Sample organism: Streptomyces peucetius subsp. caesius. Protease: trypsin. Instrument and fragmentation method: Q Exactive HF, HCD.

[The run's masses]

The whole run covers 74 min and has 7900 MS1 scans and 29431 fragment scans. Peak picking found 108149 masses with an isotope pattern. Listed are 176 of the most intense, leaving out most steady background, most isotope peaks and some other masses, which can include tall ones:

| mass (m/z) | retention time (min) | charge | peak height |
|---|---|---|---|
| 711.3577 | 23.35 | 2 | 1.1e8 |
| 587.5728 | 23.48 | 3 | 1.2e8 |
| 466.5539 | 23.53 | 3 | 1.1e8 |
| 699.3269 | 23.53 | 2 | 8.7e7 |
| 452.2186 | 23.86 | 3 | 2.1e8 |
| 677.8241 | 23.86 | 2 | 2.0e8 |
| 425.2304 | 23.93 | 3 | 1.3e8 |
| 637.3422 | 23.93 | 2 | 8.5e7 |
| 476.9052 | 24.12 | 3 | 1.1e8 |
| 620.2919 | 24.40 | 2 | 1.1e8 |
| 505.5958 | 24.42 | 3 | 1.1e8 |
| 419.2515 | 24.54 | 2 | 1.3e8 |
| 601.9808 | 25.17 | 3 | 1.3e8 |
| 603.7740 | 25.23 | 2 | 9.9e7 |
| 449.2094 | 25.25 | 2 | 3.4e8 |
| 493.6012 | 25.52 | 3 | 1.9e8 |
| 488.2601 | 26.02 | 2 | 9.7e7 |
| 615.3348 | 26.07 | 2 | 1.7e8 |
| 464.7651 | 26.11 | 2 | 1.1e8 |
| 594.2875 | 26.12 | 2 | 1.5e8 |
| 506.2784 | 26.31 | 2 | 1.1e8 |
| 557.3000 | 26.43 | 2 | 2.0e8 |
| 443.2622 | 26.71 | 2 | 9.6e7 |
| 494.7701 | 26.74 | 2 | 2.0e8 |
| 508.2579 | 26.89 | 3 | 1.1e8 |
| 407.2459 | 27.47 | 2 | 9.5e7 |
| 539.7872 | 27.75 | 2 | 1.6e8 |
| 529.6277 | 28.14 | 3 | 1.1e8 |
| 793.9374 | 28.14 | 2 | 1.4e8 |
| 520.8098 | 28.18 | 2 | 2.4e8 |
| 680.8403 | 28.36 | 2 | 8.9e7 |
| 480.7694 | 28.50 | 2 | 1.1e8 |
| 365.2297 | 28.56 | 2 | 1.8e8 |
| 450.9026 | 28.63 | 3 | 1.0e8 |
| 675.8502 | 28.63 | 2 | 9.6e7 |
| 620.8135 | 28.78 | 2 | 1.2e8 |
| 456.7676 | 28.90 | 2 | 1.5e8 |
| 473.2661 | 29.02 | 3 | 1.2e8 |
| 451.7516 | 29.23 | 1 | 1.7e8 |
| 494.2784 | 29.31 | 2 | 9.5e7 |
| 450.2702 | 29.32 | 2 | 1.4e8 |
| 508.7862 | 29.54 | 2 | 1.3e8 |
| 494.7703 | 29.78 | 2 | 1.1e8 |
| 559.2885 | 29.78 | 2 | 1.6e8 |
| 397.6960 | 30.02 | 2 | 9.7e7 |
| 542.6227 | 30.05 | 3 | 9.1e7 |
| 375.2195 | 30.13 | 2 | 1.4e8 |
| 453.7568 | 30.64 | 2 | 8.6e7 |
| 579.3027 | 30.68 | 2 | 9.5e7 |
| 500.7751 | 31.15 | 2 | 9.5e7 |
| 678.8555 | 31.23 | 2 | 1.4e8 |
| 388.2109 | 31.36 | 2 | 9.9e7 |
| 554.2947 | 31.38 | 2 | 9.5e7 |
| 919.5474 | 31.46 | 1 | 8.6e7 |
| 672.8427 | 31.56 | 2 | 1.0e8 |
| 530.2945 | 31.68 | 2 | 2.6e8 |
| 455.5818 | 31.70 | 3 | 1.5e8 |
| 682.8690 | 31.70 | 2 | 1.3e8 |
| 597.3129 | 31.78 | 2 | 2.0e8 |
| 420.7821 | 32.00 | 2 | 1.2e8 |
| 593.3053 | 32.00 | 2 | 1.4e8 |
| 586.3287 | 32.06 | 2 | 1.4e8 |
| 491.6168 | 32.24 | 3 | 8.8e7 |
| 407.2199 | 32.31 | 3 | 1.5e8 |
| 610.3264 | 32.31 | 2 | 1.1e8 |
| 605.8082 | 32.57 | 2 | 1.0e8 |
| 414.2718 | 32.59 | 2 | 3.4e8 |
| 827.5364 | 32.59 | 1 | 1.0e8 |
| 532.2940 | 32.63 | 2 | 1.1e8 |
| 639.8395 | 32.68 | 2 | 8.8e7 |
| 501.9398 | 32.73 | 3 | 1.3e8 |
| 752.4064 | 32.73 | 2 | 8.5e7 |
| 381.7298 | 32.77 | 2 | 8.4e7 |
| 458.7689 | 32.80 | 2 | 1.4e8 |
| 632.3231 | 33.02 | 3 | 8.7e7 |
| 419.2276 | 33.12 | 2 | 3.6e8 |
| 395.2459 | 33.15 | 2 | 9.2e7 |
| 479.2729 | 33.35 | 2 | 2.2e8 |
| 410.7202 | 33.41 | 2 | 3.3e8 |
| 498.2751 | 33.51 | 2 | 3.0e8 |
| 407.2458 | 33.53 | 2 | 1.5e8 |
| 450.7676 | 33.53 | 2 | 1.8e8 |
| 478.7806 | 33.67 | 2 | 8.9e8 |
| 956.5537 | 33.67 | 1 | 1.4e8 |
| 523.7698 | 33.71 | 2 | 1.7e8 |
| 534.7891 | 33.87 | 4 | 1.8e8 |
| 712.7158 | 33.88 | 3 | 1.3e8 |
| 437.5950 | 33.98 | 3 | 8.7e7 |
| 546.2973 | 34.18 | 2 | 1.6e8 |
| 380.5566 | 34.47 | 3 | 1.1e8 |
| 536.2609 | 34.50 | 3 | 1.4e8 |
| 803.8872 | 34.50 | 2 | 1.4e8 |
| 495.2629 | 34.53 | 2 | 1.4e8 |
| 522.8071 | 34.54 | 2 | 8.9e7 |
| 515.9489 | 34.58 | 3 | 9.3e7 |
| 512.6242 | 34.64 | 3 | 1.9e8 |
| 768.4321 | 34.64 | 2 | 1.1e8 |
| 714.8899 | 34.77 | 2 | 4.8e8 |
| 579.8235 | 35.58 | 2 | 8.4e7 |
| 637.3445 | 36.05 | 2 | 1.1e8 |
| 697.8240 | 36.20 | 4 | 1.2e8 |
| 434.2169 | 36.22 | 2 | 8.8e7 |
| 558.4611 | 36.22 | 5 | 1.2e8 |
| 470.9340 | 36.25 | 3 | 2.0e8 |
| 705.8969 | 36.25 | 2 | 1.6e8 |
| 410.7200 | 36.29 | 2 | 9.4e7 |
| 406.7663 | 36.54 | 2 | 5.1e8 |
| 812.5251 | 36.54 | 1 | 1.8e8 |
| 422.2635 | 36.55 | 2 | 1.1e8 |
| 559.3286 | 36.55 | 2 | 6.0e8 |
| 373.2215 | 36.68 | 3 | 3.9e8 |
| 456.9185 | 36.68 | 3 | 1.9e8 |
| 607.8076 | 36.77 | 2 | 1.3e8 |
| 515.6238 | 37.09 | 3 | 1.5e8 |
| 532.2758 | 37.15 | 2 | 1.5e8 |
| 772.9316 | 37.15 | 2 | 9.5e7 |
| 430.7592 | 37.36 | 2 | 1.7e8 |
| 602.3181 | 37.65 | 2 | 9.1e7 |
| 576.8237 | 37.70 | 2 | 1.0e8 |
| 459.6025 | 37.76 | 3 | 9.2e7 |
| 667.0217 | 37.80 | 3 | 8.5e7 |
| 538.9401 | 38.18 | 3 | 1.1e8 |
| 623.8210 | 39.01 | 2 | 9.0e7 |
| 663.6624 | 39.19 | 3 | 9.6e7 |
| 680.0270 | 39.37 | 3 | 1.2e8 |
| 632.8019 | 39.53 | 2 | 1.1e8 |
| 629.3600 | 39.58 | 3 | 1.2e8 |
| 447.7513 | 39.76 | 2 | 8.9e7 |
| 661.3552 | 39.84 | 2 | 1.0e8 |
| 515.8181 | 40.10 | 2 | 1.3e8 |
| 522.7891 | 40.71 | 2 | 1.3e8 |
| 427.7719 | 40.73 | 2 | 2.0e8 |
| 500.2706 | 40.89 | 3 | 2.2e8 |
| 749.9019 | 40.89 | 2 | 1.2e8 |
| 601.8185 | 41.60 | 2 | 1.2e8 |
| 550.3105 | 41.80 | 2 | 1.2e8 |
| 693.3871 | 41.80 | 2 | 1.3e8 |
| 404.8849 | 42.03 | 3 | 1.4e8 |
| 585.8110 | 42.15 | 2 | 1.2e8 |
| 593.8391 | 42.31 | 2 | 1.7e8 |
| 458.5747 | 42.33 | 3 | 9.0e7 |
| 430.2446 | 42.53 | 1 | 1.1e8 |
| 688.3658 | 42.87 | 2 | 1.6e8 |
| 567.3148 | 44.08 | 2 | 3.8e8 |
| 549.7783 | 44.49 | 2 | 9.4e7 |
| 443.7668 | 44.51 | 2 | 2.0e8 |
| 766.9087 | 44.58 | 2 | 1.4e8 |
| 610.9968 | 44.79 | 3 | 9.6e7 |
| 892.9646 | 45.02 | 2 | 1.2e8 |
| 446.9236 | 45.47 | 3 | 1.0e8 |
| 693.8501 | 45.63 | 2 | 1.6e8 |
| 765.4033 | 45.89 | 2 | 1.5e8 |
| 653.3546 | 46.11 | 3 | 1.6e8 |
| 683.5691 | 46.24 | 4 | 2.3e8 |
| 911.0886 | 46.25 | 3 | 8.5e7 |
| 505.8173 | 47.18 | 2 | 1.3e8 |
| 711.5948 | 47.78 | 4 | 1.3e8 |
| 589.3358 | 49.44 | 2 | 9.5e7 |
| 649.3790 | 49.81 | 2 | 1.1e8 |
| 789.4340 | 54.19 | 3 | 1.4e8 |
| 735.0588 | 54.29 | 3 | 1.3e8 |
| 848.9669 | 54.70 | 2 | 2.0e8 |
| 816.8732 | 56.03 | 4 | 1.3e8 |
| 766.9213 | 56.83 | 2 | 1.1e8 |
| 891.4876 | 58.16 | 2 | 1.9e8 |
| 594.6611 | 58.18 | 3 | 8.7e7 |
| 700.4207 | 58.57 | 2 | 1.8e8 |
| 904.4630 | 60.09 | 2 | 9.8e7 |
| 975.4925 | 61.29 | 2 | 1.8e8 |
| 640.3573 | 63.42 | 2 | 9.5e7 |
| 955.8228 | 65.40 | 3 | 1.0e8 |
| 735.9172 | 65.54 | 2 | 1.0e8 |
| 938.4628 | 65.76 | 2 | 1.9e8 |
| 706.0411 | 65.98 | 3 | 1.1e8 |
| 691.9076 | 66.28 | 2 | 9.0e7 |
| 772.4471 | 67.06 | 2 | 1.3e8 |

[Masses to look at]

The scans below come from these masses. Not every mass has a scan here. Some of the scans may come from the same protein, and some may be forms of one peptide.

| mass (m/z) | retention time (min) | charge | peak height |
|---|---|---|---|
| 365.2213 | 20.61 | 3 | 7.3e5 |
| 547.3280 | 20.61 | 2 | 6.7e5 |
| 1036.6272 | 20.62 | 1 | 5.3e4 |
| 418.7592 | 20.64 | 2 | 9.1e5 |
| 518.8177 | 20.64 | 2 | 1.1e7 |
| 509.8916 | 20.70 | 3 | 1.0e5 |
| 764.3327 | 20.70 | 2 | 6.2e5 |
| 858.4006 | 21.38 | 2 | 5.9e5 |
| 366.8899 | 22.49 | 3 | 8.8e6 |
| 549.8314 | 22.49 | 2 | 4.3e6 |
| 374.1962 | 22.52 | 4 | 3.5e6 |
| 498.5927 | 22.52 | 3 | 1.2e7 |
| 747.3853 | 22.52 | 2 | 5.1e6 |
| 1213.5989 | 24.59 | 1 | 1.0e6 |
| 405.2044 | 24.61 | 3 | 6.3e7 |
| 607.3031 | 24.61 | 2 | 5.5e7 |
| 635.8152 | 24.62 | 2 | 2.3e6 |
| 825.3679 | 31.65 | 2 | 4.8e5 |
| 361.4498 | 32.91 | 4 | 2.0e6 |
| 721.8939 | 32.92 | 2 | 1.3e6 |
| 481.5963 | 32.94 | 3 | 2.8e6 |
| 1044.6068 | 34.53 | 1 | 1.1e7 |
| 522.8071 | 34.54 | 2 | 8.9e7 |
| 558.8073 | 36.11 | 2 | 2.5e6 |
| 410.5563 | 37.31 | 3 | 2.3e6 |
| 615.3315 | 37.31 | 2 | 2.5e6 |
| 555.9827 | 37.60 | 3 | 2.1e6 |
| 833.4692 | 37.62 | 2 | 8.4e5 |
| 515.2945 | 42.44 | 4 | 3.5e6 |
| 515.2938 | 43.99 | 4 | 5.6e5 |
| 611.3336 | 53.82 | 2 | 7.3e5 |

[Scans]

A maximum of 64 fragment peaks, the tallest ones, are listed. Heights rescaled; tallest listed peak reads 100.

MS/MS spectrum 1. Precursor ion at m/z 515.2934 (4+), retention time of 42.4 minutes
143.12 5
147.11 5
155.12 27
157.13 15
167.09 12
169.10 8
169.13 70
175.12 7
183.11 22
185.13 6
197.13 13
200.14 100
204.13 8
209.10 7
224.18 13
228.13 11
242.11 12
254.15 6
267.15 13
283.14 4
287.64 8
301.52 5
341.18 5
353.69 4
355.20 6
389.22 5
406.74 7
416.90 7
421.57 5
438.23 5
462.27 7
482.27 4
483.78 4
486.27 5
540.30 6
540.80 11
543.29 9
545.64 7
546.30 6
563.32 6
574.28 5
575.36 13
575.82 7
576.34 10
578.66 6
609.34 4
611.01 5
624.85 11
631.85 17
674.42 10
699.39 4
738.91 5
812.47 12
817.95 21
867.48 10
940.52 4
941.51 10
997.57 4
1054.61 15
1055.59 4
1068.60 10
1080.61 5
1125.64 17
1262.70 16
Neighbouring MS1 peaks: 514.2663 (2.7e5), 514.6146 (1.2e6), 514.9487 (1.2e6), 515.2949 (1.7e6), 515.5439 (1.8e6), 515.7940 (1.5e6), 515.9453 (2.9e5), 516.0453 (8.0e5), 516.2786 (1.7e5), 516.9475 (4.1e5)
Matched peaks: no assignments
Candidate sequences: no confident match

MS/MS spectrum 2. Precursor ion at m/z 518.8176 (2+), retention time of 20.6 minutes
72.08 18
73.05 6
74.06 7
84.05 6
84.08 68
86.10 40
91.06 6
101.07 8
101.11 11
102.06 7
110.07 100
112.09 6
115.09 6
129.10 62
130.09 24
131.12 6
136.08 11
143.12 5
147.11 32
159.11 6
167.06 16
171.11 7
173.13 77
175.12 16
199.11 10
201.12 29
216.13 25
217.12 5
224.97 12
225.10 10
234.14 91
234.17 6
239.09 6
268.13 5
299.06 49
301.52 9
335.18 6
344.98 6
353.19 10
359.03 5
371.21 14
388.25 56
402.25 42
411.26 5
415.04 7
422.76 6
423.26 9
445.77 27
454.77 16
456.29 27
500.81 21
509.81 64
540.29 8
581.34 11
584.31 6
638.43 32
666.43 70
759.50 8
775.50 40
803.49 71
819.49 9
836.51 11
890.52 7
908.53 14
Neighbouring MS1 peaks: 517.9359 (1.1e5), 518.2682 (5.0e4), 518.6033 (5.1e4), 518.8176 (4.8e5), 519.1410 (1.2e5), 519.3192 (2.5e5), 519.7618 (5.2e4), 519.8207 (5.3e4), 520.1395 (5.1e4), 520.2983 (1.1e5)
Matched peaks: 147.11 y1 +K, 234.14 y2 +S, 371.21 y3 +H, 581.34 y5 +PL, 836.51 y7 +VR, 201.12 b2 +SL, 456.29 b4 +VR, 666.43 b6 +PL, 803.49 b7 +H, 402.25 b7++, 890.52 b8 +S, 445.77 b8++, 129.10 y1-H2O, 130.09 y1-NH3, 216.13 y2-H2O, 217.12 y2-NH3, 353.19 y3-H2O, 819.49 y7-NH3, 173.13 a2, 638.43 a6, 775.50 a7, 509.81 precursor-H2O++, 225.10 internal HS, 72.08 immonium V, 84.08 immonium K-NH3, 86.10 immonium L/I, 101.11 immonium K, 110.07 immonium H, 112.09 immonium R-NH3
Candidate sequences: {"SLVRPLHSK": "almost certain"}

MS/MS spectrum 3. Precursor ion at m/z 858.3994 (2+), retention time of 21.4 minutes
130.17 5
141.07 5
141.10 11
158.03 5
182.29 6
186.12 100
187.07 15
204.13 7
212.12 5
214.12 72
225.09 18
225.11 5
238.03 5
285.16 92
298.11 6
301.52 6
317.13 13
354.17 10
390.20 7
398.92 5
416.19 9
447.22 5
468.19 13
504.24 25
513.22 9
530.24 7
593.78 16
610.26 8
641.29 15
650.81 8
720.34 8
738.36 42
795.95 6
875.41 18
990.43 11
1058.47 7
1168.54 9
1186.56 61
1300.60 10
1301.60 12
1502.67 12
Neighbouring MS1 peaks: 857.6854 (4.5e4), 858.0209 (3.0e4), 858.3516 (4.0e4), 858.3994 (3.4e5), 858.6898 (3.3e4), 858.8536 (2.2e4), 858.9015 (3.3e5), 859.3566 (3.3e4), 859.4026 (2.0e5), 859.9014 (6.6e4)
Matched peaks: 204.13 y2 +GK, 390.20 y4 +GE, 447.22 y5 +G, 504.24 y6 +G, 641.29 y7 +H, 738.36 y8 +P, 875.41 y9 +H, 990.43 y10 +D, 1186.56 y12 +PV, 593.78 y12++, 1300.60 y13 +N, 650.81 y13++, 1502.67 y15 +AM, 214.12 b2 +[Carbamidomethyl]-GV, 285.16 b3 +A, 416.19 b4 +M, 530.24 b5 +N, 720.34 y8-H2O, 1168.54 y12-H2O, 513.22 b5-NH3, 610.26 b6-NH3, 1058.47 b10-NH3, 186.12 a2, 187.07 internal GE, 317.13 internal AMN, 1301.60 y13 iso1
Candidate sequences: {"[Carbamidomethyl]-GVAMNPVDHPHGGGEGK": "more likely than not"}

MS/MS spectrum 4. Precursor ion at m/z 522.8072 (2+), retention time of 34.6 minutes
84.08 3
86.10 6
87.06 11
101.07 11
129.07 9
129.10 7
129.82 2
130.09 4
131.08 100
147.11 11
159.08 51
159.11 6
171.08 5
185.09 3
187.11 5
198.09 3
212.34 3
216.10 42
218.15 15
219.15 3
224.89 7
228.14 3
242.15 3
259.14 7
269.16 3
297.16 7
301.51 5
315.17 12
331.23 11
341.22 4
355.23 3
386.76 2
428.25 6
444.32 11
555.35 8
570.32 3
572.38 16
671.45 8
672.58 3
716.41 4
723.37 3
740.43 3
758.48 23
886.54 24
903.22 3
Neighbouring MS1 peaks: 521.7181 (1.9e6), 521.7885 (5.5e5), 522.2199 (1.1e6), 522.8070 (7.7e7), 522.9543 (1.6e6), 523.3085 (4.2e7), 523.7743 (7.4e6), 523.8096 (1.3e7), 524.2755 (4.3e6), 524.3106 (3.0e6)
Matched peaks: 147.11 y1 +K, 218.15 y2 +A, 331.23 y3 +L, 444.32 y4 +L, 572.38 y5 +Q, 671.45 y6 +V, 758.48 y7 +S, 886.54 y9 +GA, 159.08 b2 +SA, 216.10 b3 +G, 129.10 y1-H2O, 130.09 y1-NH3, 555.35 y5-NH3, 198.09 b3-H2O, 131.08 a2, 129.07 internal AG, 159.11 internal SV-CO, 187.11 internal SV, 228.14 internal VQ, 242.15 internal QL, 297.16 internal SVQ-H2O, 315.17 internal SVQ, 341.22 internal VQL, 355.23 internal QLL, 428.25 internal SVQL, 84.08 immonium K-NH3, 86.10 immonium L/I, 101.07 immonium Q
Candidate sequences: {"SAGASVQLLAK": "almost certain"}

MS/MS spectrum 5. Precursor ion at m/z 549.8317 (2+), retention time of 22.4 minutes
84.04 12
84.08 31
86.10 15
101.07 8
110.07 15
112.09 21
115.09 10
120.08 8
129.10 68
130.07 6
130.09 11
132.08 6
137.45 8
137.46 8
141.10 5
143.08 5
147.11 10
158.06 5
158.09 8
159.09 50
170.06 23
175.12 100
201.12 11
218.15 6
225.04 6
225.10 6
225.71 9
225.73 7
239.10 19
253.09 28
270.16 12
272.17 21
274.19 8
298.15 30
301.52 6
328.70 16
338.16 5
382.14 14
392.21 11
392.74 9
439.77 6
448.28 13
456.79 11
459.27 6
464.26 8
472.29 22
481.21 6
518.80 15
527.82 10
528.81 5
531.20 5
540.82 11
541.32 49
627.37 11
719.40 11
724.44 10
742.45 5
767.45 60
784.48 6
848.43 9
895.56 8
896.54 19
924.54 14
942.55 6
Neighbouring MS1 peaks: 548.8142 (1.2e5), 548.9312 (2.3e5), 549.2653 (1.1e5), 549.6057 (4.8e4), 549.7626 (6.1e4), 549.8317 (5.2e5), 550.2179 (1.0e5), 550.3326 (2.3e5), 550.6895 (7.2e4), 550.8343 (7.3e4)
Matched peaks: 175.12 y1 +R, 274.19 y2 +V, 472.29 y4 +PT, 784.48 y7 +GVR, 392.74 y7++, 456.79 y8++ +K, 627.37 b5, 924.54 b8 +PTV, 158.09 y1-NH3, 767.45 y7-NH3, 448.28 y8-NH3++, 298.15 b2-NH3, 896.54 a8, 540.82 precursor-H2O++, 541.32 precursor-NH3++, 201.12 internal TV, 84.08 immonium K-NH3, 112.09 immonium R-NH3, 159.09 immonium W
Candidate sequences: {"WKGVRPTVR": "almost certain"}

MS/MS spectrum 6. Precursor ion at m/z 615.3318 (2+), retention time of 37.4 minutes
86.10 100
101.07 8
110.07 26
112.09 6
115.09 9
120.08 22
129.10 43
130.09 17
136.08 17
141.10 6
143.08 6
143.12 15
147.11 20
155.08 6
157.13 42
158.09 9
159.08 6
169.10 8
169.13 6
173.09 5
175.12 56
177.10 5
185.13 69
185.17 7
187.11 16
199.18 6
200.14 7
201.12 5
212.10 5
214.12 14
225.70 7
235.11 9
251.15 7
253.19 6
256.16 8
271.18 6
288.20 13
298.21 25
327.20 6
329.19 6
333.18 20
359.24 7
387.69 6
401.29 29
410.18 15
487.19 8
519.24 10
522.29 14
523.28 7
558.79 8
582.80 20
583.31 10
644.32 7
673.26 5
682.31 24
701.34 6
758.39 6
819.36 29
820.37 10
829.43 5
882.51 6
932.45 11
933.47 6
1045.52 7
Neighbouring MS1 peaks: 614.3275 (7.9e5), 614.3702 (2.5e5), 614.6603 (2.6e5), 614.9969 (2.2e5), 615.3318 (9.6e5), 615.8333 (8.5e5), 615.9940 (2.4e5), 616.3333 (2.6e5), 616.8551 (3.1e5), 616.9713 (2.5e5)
Matched peaks: 147.11 y1 +K, 333.18 y3 +GE, 519.24 y5 +AD, 682.31 y6 +Y, 819.36 y7 +H, 410.18 y7++, 932.45 y8 +L, 1045.52 y9 +L, 523.28 y9++, 558.79 y10++ +A, 185.13 b2 +IA, 298.21 b3 +L, 129.10 y1-H2O, 130.09 y1-NH3, 157.13 a2, 235.11 internal YA, 251.15 internal LH, 487.19 internal HYAD, 86.10 immonium L/I, 110.07 immonium H, 136.08 immonium Y
Candidate sequences: {"IALLHYADGEK": "almost certain"}

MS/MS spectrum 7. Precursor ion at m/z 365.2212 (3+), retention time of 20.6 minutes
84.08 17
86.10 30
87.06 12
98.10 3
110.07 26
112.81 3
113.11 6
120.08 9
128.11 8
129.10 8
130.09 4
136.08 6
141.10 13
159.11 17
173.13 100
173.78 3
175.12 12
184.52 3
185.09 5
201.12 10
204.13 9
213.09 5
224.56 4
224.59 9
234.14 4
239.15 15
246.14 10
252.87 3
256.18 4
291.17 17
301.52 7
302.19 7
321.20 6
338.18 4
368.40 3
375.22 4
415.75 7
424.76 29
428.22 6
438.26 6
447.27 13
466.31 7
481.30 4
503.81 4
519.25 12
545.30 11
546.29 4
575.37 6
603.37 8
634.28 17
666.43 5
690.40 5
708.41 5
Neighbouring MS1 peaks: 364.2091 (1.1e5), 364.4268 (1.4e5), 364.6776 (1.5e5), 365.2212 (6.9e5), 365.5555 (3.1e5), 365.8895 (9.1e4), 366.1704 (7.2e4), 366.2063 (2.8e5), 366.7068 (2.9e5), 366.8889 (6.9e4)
Matched peaks: 234.14 y2 +SK, 428.22 y3 +H[Carbamidomethyl], 447.27 y7++, 503.81 y8++ +L, 201.12 b2 +SL, 666.43 b6, 129.10 y1-H2O, 130.09 y1-NH3, 438.26 y7-H2O++, 173.13 a2, 466.31 internal LVRP, 84.08 immonium K-NH3, 86.10 immonium L/I, 110.07 immonium H
Candidate sequences: {"SLVRPLH[Carbamidomethyl]SK": "less likely", "SLVRPLHSK[Carbamidomethyl]": "less likely"}
These differ only in where the modification sits.

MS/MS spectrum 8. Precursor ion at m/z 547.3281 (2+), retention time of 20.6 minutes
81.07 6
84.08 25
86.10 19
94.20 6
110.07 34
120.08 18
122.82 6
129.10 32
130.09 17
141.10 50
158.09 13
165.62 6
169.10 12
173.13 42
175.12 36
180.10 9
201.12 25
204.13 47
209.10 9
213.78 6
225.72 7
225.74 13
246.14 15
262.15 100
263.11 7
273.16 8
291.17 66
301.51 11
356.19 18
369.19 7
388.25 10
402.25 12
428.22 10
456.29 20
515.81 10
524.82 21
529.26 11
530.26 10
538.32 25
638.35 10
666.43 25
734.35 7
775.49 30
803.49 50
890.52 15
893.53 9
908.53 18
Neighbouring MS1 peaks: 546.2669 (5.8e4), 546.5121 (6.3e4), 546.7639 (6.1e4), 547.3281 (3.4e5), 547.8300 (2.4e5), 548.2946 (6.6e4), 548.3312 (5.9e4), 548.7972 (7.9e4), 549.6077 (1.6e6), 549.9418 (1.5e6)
Matched peaks: no assignments
Candidate sequences: no peptide assigned

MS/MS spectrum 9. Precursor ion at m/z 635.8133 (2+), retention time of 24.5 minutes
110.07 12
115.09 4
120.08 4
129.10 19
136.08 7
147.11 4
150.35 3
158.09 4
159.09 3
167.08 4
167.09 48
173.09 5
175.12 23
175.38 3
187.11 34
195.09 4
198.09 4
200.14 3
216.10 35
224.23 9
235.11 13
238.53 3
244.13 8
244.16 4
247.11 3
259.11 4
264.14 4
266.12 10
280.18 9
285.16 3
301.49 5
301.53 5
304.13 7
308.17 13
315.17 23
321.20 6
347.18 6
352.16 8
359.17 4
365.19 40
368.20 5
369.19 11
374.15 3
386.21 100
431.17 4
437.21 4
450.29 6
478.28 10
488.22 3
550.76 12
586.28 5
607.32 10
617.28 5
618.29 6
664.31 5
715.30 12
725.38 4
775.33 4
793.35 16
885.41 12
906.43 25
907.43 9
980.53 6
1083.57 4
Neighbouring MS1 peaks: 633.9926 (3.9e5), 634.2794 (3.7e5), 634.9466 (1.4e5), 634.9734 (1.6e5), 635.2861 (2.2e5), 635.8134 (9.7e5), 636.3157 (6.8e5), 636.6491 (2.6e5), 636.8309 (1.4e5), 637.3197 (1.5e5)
Matched peaks: no assignments
Candidate sequences: no peptide assigned

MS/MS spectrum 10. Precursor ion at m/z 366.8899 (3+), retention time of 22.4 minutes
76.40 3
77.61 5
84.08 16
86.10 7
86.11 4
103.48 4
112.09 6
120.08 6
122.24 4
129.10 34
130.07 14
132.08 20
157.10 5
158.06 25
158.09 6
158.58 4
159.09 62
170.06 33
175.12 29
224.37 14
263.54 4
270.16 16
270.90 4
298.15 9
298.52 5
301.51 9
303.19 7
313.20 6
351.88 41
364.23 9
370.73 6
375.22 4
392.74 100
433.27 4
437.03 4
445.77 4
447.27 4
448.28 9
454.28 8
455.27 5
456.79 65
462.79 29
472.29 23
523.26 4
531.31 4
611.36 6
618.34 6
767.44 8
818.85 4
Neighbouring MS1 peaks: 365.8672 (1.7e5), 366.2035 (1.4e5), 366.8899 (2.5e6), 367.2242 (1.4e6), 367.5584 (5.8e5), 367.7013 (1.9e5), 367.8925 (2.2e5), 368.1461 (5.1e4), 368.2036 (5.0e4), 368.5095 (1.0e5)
The same neutral mass as scan 5, at another charge and at about the same time. Recurring here: scan 5's y1, y4, y7++ and y8++.
Matched peaks: 175.12 y1 +R, 472.29 y4 +PTV, 364.23 y6++ +VR, 392.74 y7++ +G, 456.79 y8++ +K, 158.09 b2++ +WK, 454.28 y4-H2O, 611.36 y5-NH3, 448.28 y8-NH3++, 298.15 b2-NH3, 129.10 internal GV-CO, 157.10 internal GV, 313.20 internal GVR, 84.08 immonium K-NH3, 112.09 immonium R-NH3, 159.09 immonium W
Candidate sequences: {"WKGVRPTVR": "almost certain"}

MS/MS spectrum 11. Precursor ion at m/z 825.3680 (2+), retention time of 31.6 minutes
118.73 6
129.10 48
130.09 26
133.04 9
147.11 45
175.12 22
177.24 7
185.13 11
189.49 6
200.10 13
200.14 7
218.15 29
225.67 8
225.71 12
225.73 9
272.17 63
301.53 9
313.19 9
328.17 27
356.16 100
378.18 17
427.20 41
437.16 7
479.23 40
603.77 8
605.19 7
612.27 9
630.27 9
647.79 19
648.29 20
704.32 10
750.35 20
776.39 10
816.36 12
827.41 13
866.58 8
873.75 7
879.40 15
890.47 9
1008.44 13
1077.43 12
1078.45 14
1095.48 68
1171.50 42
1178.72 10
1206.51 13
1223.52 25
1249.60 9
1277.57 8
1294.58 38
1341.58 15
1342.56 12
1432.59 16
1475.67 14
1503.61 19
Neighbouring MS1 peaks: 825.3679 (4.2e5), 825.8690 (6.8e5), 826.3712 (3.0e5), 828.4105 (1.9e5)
Matched peaks: 147.11 y1 +K, 218.15 y2 +A, 378.18 y3 +C[Carbamidomethyl], 479.23 y4 +T, 750.35 y6 +RD, 879.40 y7 +E, 1008.44 y8 +E, 1095.48 y9 +S, 1223.52 y10 +Q, 612.27 y10++, 1294.58 y11 +A, 647.79 y11++, 704.32 y12++ +I, 356.16 b3 +C[Pyro-carbamidomethyl]VI, 427.20 b4 +A, 1171.50 b10, 1432.59 b12 +TC[Carbamidomethyl], 1503.61 b13 +A, 129.10 y1-H2O, 130.09 y1-NH3, 200.14 y2-H2O, 1078.45 y9-NH3, 1206.51 y10-NH3, 328.17 a3, 816.36 precursor-H2O++, 185.13 internal IA, 200.10 internal AQ, 313.19 internal IAQ, 133.04 immonium C(cam), 648.29 y11++ iso1
Candidate sequences: {"C[Pyro-carbamidomethyl]VIAQSEERDTC[Carbamidomethyl]AK": "more likely than not"}

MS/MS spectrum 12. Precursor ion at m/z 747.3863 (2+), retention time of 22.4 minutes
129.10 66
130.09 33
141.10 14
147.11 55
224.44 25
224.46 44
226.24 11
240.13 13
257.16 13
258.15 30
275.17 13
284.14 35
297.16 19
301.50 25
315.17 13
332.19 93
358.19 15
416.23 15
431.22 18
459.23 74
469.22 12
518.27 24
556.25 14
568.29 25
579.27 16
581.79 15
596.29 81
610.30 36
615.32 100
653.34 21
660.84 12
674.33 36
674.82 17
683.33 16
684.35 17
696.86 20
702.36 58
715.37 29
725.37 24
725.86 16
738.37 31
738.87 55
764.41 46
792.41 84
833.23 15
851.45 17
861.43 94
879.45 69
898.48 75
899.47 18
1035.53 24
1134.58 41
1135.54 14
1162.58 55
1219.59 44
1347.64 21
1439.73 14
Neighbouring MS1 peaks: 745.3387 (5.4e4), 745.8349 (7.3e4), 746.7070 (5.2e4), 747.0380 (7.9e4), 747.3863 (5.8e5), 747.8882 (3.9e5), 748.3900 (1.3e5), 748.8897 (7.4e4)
Matched peaks: 147.11 y1 +K, 275.17 y2 +Q, 332.19 y3 +G, 518.27 y4 +W, 615.32 y5 +P, 702.36 y6 +S, 898.48 y8 +PV, 1035.53 y9 +H, 653.34 y12++ +GGR, 696.86 y13++ +S, 459.23 b5, 596.29 b6 +H, 792.41 b8 +PV, 879.45 b9 +S, 1162.58 b11 +PW, 581.79 b11++, 1219.59 b12 +G, 610.30 b12++, 1347.64 b13 +Q, 674.33 b13++, 129.10 y1-H2O, 130.09 y1-NH3, 257.16 y2-H2O, 258.15 y2-NH3, 315.17 y3-NH3, 684.35 y6-H2O, 579.27 b6-NH3, 861.43 b9-H2O, 431.22 b9-H2O++, 568.29 a6, 851.45 a9, 1134.58 a11, 738.37 precursor-H2O++, 738.87 precursor-NH3++, 284.14 internal PW, 469.22 internal PWGQ
Candidate sequences: {"TSGGRHPVSPWGQK": "almost certain"}

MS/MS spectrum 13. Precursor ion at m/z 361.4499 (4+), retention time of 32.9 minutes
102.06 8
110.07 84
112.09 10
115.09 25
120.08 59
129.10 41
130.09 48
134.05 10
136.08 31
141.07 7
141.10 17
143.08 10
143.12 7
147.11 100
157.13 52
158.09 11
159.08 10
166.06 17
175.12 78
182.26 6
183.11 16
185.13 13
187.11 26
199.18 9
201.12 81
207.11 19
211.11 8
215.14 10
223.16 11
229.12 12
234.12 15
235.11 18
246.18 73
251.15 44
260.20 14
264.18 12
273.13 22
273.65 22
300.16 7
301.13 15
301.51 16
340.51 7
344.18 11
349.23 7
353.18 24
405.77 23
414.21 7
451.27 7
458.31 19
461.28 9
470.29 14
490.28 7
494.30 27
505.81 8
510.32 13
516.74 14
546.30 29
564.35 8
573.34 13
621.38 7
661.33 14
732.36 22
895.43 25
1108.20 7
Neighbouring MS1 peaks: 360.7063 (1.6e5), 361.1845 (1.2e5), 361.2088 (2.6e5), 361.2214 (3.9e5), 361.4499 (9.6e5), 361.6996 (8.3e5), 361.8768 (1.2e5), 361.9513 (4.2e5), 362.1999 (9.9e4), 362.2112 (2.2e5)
Compared with scan 6, the neutral mass is about 213.12 Da heavier. The peaks in common include that scan's b2. Shifted by that mass, divided by the ion's charge: that scan's y3 to 546.30 (y4 here), y5 to 732.36 (y6 here), y6 to 895.43 (y7 here), y7++ to 516.74 (y8++ here).
Matched peaks: 175.12 y1 +R, 546.30 y4 +GEK[Carbamidomethyl], 273.65 y4++, 661.33 y5 +D, 732.36 y6 +A, 895.43 y7 +Y, 516.74 y8++ +H, 185.13 b2 +IA, 158.09 y1-NH3, 157.13 a2, 414.21 internal LHY, 102.06 immonium E, 110.07 immonium H, 112.09 immonium R-NH3, 136.08 immonium Y
Candidate sequences: {"IALLHYADGEK[Carbamidomethyl]R": "about even", "IALLHYADGE[Carbamidomethyl]KR": "less likely"}
These differ only in where the modification sits.

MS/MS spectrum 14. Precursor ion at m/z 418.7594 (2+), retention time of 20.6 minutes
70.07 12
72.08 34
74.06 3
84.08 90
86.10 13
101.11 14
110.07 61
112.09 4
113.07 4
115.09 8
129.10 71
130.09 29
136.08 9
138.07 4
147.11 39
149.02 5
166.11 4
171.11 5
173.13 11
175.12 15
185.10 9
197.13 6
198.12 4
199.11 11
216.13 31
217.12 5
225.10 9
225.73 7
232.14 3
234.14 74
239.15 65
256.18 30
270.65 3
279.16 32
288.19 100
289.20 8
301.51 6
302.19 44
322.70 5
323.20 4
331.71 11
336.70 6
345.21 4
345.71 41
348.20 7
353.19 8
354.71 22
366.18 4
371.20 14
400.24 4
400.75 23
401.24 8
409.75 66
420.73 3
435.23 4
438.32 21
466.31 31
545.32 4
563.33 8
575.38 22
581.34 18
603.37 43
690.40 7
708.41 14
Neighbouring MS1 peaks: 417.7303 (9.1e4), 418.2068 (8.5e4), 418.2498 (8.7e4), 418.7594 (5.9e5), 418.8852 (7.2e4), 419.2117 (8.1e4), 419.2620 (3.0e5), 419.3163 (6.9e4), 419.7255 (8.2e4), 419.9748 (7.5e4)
Compared with scan 2, the neutral mass is about 200.12 Da lighter. The two peak together, so the shorter may have broken off the longer in the ion source. The peaks in common include scan 2's y1, y2, y3 and y5. Shifted by that mass, divided by the ion's charge: that scan's b4 to 256.18 (b2 here), b6 to 466.31 (b4 here), b7 to 603.37 (b5 here), b7++ to 302.19 (b5++ here), b8 to 690.40 (b6 here).
Matched peaks: 147.11 y1 +K, 234.14 y2 +S, 371.20 y3 +H, 581.34 y5 +PL, 256.18 b2 +VR, 466.31 b4 +PL, 603.37 b5 +H, 302.19 b5++, 690.40 b6 +S, 345.71 b6++, 129.10 y1-H2O, 130.09 y1-NH3, 216.13 y2-H2O, 217.12 y2-NH3, 353.19 y3-H2O, 563.33 y5-H2O, 239.15 b2-NH3, 336.70 b6-H2O++, 438.32 a4, 575.38 a5, 409.75 precursor-H2O++, 225.10 internal HS, 348.20 internal PLH, 435.23 internal PLHS, 70.07 immonium P, 72.08 immonium V, 84.08 immonium K-NH3, 86.10 immonium L/I, 101.11 immonium K, 110.07 immonium H, 112.09 immonium R-NH3
Candidate sequences: {"VRPLHSK": "highly likely"}

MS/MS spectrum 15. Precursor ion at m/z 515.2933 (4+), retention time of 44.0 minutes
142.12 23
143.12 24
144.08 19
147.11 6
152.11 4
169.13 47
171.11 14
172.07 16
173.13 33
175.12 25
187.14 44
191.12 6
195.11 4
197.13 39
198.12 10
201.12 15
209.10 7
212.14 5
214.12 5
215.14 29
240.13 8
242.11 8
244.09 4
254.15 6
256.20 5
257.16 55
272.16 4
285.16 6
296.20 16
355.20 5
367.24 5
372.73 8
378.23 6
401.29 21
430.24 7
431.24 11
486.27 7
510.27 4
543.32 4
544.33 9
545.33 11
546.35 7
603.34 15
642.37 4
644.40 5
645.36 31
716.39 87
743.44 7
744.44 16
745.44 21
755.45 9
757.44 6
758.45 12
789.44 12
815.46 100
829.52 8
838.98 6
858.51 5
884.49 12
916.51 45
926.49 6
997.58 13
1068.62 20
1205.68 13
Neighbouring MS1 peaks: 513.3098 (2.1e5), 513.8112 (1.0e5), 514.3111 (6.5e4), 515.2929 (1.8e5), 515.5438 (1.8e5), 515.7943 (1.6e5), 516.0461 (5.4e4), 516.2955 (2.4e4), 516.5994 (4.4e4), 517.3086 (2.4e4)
Matched peaks: 147.11 y1 +K, 195.11 y5++, 486.27 y6 +P, 642.37 y7 +R, 755.45 y8 +L, 378.23 y8++, 884.49 y9 +E, 997.58 y10 +I, 1068.62 y11 +A, 1205.68 y12 +H, 603.34 y12++, 789.44 y16++, 838.98 y17++ +V, 172.07 b1 +[Carbamidomethyl]-N, 285.16 b2 +I, 201.12 y2-NH3, 144.08 a1, 257.16 a2, 254.15 internal PVG, 355.20 internal PVGT, 367.24 internal IPVG
Candidate sequences: {"[Carbamidomethyl]-NIPVGTTIHAIELRPGGGAK": "highly likely"}

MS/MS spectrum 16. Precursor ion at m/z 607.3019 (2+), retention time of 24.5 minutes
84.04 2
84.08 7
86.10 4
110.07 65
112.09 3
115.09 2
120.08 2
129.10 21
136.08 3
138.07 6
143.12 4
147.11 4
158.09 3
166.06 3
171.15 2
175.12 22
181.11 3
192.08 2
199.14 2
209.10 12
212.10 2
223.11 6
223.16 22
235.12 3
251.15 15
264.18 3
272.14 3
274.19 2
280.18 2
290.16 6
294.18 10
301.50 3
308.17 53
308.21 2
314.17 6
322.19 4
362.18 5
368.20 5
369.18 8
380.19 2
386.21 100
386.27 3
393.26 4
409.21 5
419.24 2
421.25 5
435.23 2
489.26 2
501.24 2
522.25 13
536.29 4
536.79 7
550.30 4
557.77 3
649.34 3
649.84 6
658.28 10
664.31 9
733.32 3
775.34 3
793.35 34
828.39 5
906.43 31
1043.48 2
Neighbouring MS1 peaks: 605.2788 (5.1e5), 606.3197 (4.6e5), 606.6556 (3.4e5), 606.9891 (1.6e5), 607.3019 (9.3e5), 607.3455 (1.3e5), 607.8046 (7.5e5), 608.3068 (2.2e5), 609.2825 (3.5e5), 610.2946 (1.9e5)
Matched peaks: 175.12 y1 +R, 386.21 y3 +PN, 501.24 y4 +D, 664.31 y5 +Y, 793.35 y6 +E, 906.43 y7 +I, 1043.48 y8 +H, 522.25 y8++, 557.77 y9++ +A, 308.17 b3 +VAH, 421.25 b4 +I, 550.30 b5 +E, 828.39 b7 +YD, 158.09 y1-NH3, 272.14 y2-NH3, 368.20 y3-H2O, 369.18 y3-NH3, 775.34 y6-H2O, 290.16 b3-H2O, 143.12 a2, 280.18 a3, 393.26 a4, 181.11 internal AH-CO, 209.10 internal AH, 212.10 internal PN, 223.16 internal HI-CO, 251.15 internal HI, 322.19 internal AHI, 362.18 internal HIE-H2O, 380.19 internal HIE, 84.04 immonium E-H2O, 86.10 immonium L/I, 110.07 immonium H, 112.09 immonium R-NH3, 136.08 immonium Y
Candidate sequences: {"VAHIEYDPNR": "almost certain"}

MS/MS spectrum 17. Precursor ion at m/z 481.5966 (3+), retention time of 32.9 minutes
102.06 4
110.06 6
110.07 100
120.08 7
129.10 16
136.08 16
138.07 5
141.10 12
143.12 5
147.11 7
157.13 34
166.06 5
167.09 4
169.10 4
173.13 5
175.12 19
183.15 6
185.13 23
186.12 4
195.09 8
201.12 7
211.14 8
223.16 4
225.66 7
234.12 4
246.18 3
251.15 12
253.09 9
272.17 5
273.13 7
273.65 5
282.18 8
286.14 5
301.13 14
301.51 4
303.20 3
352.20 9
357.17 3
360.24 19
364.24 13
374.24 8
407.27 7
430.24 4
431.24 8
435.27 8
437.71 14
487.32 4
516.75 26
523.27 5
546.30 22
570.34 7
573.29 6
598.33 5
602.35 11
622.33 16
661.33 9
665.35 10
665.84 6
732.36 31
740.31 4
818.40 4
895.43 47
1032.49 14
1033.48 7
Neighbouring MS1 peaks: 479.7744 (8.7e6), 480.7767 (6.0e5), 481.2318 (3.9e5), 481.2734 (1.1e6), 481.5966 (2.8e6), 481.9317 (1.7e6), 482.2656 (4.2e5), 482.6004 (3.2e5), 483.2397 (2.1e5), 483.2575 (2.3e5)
Compared with scan 6, the neutral mass is about 213.12 Da heavier. Shared peaks include that scan's b2. Moved by the same mass: that scan's y1 to 360.24 (y2 here), y3 to 546.30 (y4 here), y5 to 732.36 (y6 here), y6 to 895.43 (y7 here), y7 to 1032.49 (y8 here).
Matched peaks: 175.12 y1 +R, 360.24 y2 +K[Carbamidomethyl], 546.30 y4 +GE, 273.65 y4++, 732.36 y6 +AD, 895.43 y7 +Y, 1032.49 y8 +H, 516.75 y8++, 573.29 y9++ +L, 665.35 y11++ +AL, 185.13 b2 +IA, 157.13 a2, 223.16 internal LH-CO, 251.15 internal LH, 273.13 internal HY-CO, 301.13 internal HY, 364.24 internal LLH, 435.27 internal ALLH, 102.06 immonium E, 110.07 immonium H, 136.08 immonium Y
Candidate sequences: {"IALLHYADGEK[Carbamidomethyl]R": "highly likely"}

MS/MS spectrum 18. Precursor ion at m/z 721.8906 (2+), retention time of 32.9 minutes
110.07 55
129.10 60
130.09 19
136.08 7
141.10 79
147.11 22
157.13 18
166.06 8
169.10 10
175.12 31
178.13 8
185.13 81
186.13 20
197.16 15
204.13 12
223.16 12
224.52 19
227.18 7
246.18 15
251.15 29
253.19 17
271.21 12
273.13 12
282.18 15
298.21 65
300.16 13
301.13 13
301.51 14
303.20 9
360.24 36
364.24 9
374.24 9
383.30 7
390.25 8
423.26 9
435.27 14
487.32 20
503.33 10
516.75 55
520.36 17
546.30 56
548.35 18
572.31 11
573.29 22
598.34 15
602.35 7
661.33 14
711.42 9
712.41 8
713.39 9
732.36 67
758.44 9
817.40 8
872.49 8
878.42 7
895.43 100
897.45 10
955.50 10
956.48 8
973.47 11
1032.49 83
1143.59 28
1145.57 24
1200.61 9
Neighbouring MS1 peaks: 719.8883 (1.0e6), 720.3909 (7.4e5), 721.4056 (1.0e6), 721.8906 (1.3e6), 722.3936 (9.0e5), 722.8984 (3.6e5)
Same neutral mass as scan 17, at another charge and at about the same time. Recurring here: that scan's y1, y2, y4, y6, y7, y8, y8++ and y9++.
Matched peaks: 175.12 y1 +R, 360.24 y2 +K[Carbamidomethyl], 546.30 y4 +GE, 661.33 y5 +D, 732.36 y6 +A, 895.43 y7 +Y, 1032.49 y8 +H, 516.75 y8++, 1145.57 y9 +L, 573.29 y9++, 185.13 b2 +IA, 298.21 b3 +L, 548.35 b5 +LH, 711.42 b6 +Y, 157.13 a2, 520.36 a5, 223.16 internal LH-CO, 227.18 internal LL, 251.15 internal LH, 273.13 internal HY-CO, 301.13 internal HY, 364.24 internal LLH, 435.27 internal ALLH, 110.07 immonium H, 136.08 immonium Y
Candidate sequences: {"IALLHYADGEK[Carbamidomethyl]R": "more likely than not"}

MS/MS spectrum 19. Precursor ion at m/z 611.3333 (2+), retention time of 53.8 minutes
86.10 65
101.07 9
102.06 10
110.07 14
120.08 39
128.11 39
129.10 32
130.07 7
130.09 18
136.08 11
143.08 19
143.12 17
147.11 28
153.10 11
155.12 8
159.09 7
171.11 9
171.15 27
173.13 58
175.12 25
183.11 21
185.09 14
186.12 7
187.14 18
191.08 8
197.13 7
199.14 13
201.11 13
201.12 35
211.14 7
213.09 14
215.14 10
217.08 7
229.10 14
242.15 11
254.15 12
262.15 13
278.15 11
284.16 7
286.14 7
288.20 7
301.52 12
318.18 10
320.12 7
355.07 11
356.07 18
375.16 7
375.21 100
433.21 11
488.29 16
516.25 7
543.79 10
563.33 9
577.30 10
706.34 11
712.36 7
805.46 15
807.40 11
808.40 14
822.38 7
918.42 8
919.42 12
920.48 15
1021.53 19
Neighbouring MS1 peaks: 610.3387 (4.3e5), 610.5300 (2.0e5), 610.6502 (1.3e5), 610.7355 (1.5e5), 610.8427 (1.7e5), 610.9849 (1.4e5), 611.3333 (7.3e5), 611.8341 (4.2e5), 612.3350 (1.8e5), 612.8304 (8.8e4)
Matched peaks: 147.11 y1 +K, 278.15 y2 +M, 375.21 y3 +P, 488.29 y4 +L, 805.46 y7 +GFL, 920.48 y8 +D, 1021.53 y9 +T, 201.12 b2 +VT, 129.10 y1-H2O, 130.09 y1-NH3, 183.11 b2-H2O, 284.16 b3-H2O, 173.13 a2, 201.11 internal PM-CO, 211.14 internal LP, 217.08 internal TD, 229.10 internal PM, 318.18 internal GFL, 320.12 internal DGF, 433.21 internal DGFL, 86.10 immonium L/I, 120.08 immonium F
Candidate sequences: {"VTTDGFLLPMK": "almost certain"}

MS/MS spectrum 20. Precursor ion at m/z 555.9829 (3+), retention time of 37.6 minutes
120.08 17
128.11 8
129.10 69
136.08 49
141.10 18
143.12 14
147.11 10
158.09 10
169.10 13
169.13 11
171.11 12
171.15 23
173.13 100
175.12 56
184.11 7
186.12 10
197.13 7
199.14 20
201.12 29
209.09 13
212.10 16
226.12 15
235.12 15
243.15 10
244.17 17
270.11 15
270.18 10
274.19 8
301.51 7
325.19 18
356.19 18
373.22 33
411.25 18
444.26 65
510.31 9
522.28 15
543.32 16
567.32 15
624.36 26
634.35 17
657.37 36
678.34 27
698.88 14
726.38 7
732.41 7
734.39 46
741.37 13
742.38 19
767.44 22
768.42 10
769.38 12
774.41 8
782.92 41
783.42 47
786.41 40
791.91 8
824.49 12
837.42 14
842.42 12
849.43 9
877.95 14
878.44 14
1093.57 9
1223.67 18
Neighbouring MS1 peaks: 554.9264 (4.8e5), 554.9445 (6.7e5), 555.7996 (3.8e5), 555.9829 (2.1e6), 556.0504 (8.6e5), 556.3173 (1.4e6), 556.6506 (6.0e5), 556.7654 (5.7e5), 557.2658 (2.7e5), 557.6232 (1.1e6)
Matched peaks: 175.12 y1 +R, 373.22 y3 +PT, 444.26 y4 +A, 543.32 y5 +V, 657.37 y6 +N, 786.41 y7 +E, 1223.67 y11, 201.12 b2 +TV, 767.44 b7, 158.09 y1-NH3, 356.19 y3-NH3, 769.38 y7-NH3, 173.13 a2, 325.19 internal PNL
Candidate sequences: {"TVNKPNLLENVAPTR": "almost certain"}

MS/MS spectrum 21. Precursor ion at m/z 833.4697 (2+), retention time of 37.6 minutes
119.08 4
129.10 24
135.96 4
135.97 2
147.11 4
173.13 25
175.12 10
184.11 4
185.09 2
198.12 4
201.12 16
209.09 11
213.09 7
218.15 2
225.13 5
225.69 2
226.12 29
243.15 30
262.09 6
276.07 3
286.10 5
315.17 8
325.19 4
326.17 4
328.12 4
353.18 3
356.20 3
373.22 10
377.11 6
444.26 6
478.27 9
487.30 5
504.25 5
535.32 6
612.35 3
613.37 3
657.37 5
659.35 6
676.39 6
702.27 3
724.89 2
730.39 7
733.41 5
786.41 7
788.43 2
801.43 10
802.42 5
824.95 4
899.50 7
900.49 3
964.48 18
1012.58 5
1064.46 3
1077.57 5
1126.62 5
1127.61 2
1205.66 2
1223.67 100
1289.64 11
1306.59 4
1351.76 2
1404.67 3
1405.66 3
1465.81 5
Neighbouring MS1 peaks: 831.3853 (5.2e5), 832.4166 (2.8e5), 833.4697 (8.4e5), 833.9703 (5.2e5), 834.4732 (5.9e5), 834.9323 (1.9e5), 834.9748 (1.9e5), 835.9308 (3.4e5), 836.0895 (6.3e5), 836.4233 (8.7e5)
Same neutral mass as scan 20, in a different charge state and at about the same time. The peaks in common include scan 20's b2, y1, y3, y4, y6, y7 and y11.
Matched peaks: 175.12 y1 +R, 373.22 y3 +PT, 444.26 y4 +A, 657.37 y6 +NV, 786.41 y7 +E, 899.50 y8 +L, 1012.58 y9 +L, 1126.62 y10 +N, 1223.67 y11 +P, 612.35 y11++, 1351.76 y12 +K, 676.39 y12++, 1465.81 y13 +N, 733.41 y13++, 201.12 b2 +TV, 315.17 b3 +N, 356.20 y3-NH3, 724.89 y13-NH3++, 1205.66 b11-NH3, 173.13 a2, 824.95 precursor-NH3++, 243.15 internal NK, 325.19 internal PNL
Candidate sequences: {"TVNKPNLLENVAPTR": "almost certain"}
Probable second peptide in the scan: TC[Carbamidomethyl]DPDIYAAGDVAAAR, charge 2, m/z 833.38; its peaks: 262.09 b2, 377.11 b3, 487.30 y5, 659.35 y7, 702.27 b6, 730.39 y8, 801.43 y9, 964.48 y10, 1077.57 y11, 1404.67 y14

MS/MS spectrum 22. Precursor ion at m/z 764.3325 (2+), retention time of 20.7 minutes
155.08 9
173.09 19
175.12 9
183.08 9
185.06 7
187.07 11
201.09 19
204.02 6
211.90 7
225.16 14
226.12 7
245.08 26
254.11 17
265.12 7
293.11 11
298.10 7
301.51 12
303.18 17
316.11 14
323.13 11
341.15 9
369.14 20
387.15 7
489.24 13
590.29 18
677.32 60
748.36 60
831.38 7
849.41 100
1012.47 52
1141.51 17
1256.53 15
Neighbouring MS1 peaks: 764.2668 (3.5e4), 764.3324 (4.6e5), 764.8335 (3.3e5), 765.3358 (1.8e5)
Matched peaks: 175.12 y1 +R, 303.18 y2 +Q, 489.24 y4 +GE, 590.29 y5 +T, 677.32 y6 +S, 748.36 y7 +A, 849.41 y8 +T, 1012.47 y9 +Y, 1141.51 y10 +E, 1256.53 y11 +D, 201.09 b2 +EA, 387.15 b4 +AD, 831.38 y8-H2O, 183.08 b2-H2O, 254.11 b3-H2O, 369.14 b4-H2O, 173.09 a2, 187.07 internal AD, 245.08 internal DE, 293.11 internal EY, 298.10 internal ADE-H2O, 316.11 internal ADE
Candidate sequences: {"EAADEYTASTGEQR": "almost certain"}

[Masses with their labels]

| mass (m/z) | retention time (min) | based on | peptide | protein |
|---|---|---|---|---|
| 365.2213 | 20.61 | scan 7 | SLVRPLH[Carbamidomethyl]SK (only a guess) | rplB, if the peptide is right |
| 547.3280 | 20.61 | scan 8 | unknown | - |
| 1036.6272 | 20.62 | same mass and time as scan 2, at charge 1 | SLVRPLHSK | rplB |
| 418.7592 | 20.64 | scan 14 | VRPLHSK | rplB |
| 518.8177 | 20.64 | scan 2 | SLVRPLHSK | rplB |
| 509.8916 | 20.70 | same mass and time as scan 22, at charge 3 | EAADEYTASTGEQR | - |
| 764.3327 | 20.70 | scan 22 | EAADEYTASTGEQR | - |
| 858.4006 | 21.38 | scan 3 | [Carbamidomethyl]-GVAMNPVDHPHGGGEGK (uncertain) | rplB, if the peptide is right |
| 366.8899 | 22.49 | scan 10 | WKGVRPTVR | rplB |
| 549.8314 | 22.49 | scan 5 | WKGVRPTVR | rplB |
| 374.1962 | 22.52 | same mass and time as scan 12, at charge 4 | TSGGRHPVSPWGQK | rplB |
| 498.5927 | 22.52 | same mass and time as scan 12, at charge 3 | TSGGRHPVSPWGQK | rplB |
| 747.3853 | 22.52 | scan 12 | TSGGRHPVSPWGQK | rplB |
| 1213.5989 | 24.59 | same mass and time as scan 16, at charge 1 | VAHIEYDPNR | rplB |
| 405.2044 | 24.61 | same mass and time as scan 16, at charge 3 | VAHIEYDPNR | rplB |
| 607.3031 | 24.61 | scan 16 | VAHIEYDPNR | rplB |
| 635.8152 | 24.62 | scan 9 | unknown | - |
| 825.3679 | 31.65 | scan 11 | C[Pyro-carbamidomethyl]VIAQSEERDTC[Carbamidomethyl]AK (uncertain) | - |
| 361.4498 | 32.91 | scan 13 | IALLHYADGEK[Carbamidomethyl]R (uncertain) | rplB, if the peptide is right |
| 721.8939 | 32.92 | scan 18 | IALLHYADGEK[Carbamidomethyl]R (uncertain) | rplB, if the peptide is right |
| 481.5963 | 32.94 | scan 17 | IALLHYADGEK[Carbamidomethyl]R | rplB |
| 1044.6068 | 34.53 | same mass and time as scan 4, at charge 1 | SAGASVQLLAK | rplB |
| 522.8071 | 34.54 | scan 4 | SAGASVQLLAK | rplB |
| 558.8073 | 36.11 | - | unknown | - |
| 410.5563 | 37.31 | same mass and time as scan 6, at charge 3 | IALLHYADGEK | rplB |
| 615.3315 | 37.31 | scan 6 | IALLHYADGEK | rplB |
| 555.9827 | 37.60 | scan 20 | TVNKPNLLENVAPTR | coaA |
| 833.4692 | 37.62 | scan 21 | TVNKPNLLENVAPTR | coaA |
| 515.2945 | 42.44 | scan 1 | unknown | - |
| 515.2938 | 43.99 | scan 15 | [Carbamidomethyl]-NIPVGTTIHAIELRPGGGAK | rplB |
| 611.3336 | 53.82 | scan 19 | VTTDGFLLPMK | coaA |

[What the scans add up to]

- Scans 2, 4, 5, 6, 10, 12, 14, 15, 16 and 17: 9 peptides of Large ribosomal subunit protein uL2 (rplB, A0ABY6IB14). These scans cover residues 32-40, 79-88, 92-103, 135-154, 158-168, 214-222 and 240-253 of its 278 residues. Scans 3, 7, 13 and 18 may belong here too.
- Scans 19, 20 and 21: 2 peptides of Pantothenate kinase (coaA, A0ABY6IAI3). These scans cover residues 138-148 and 294-308 of its 331 residues.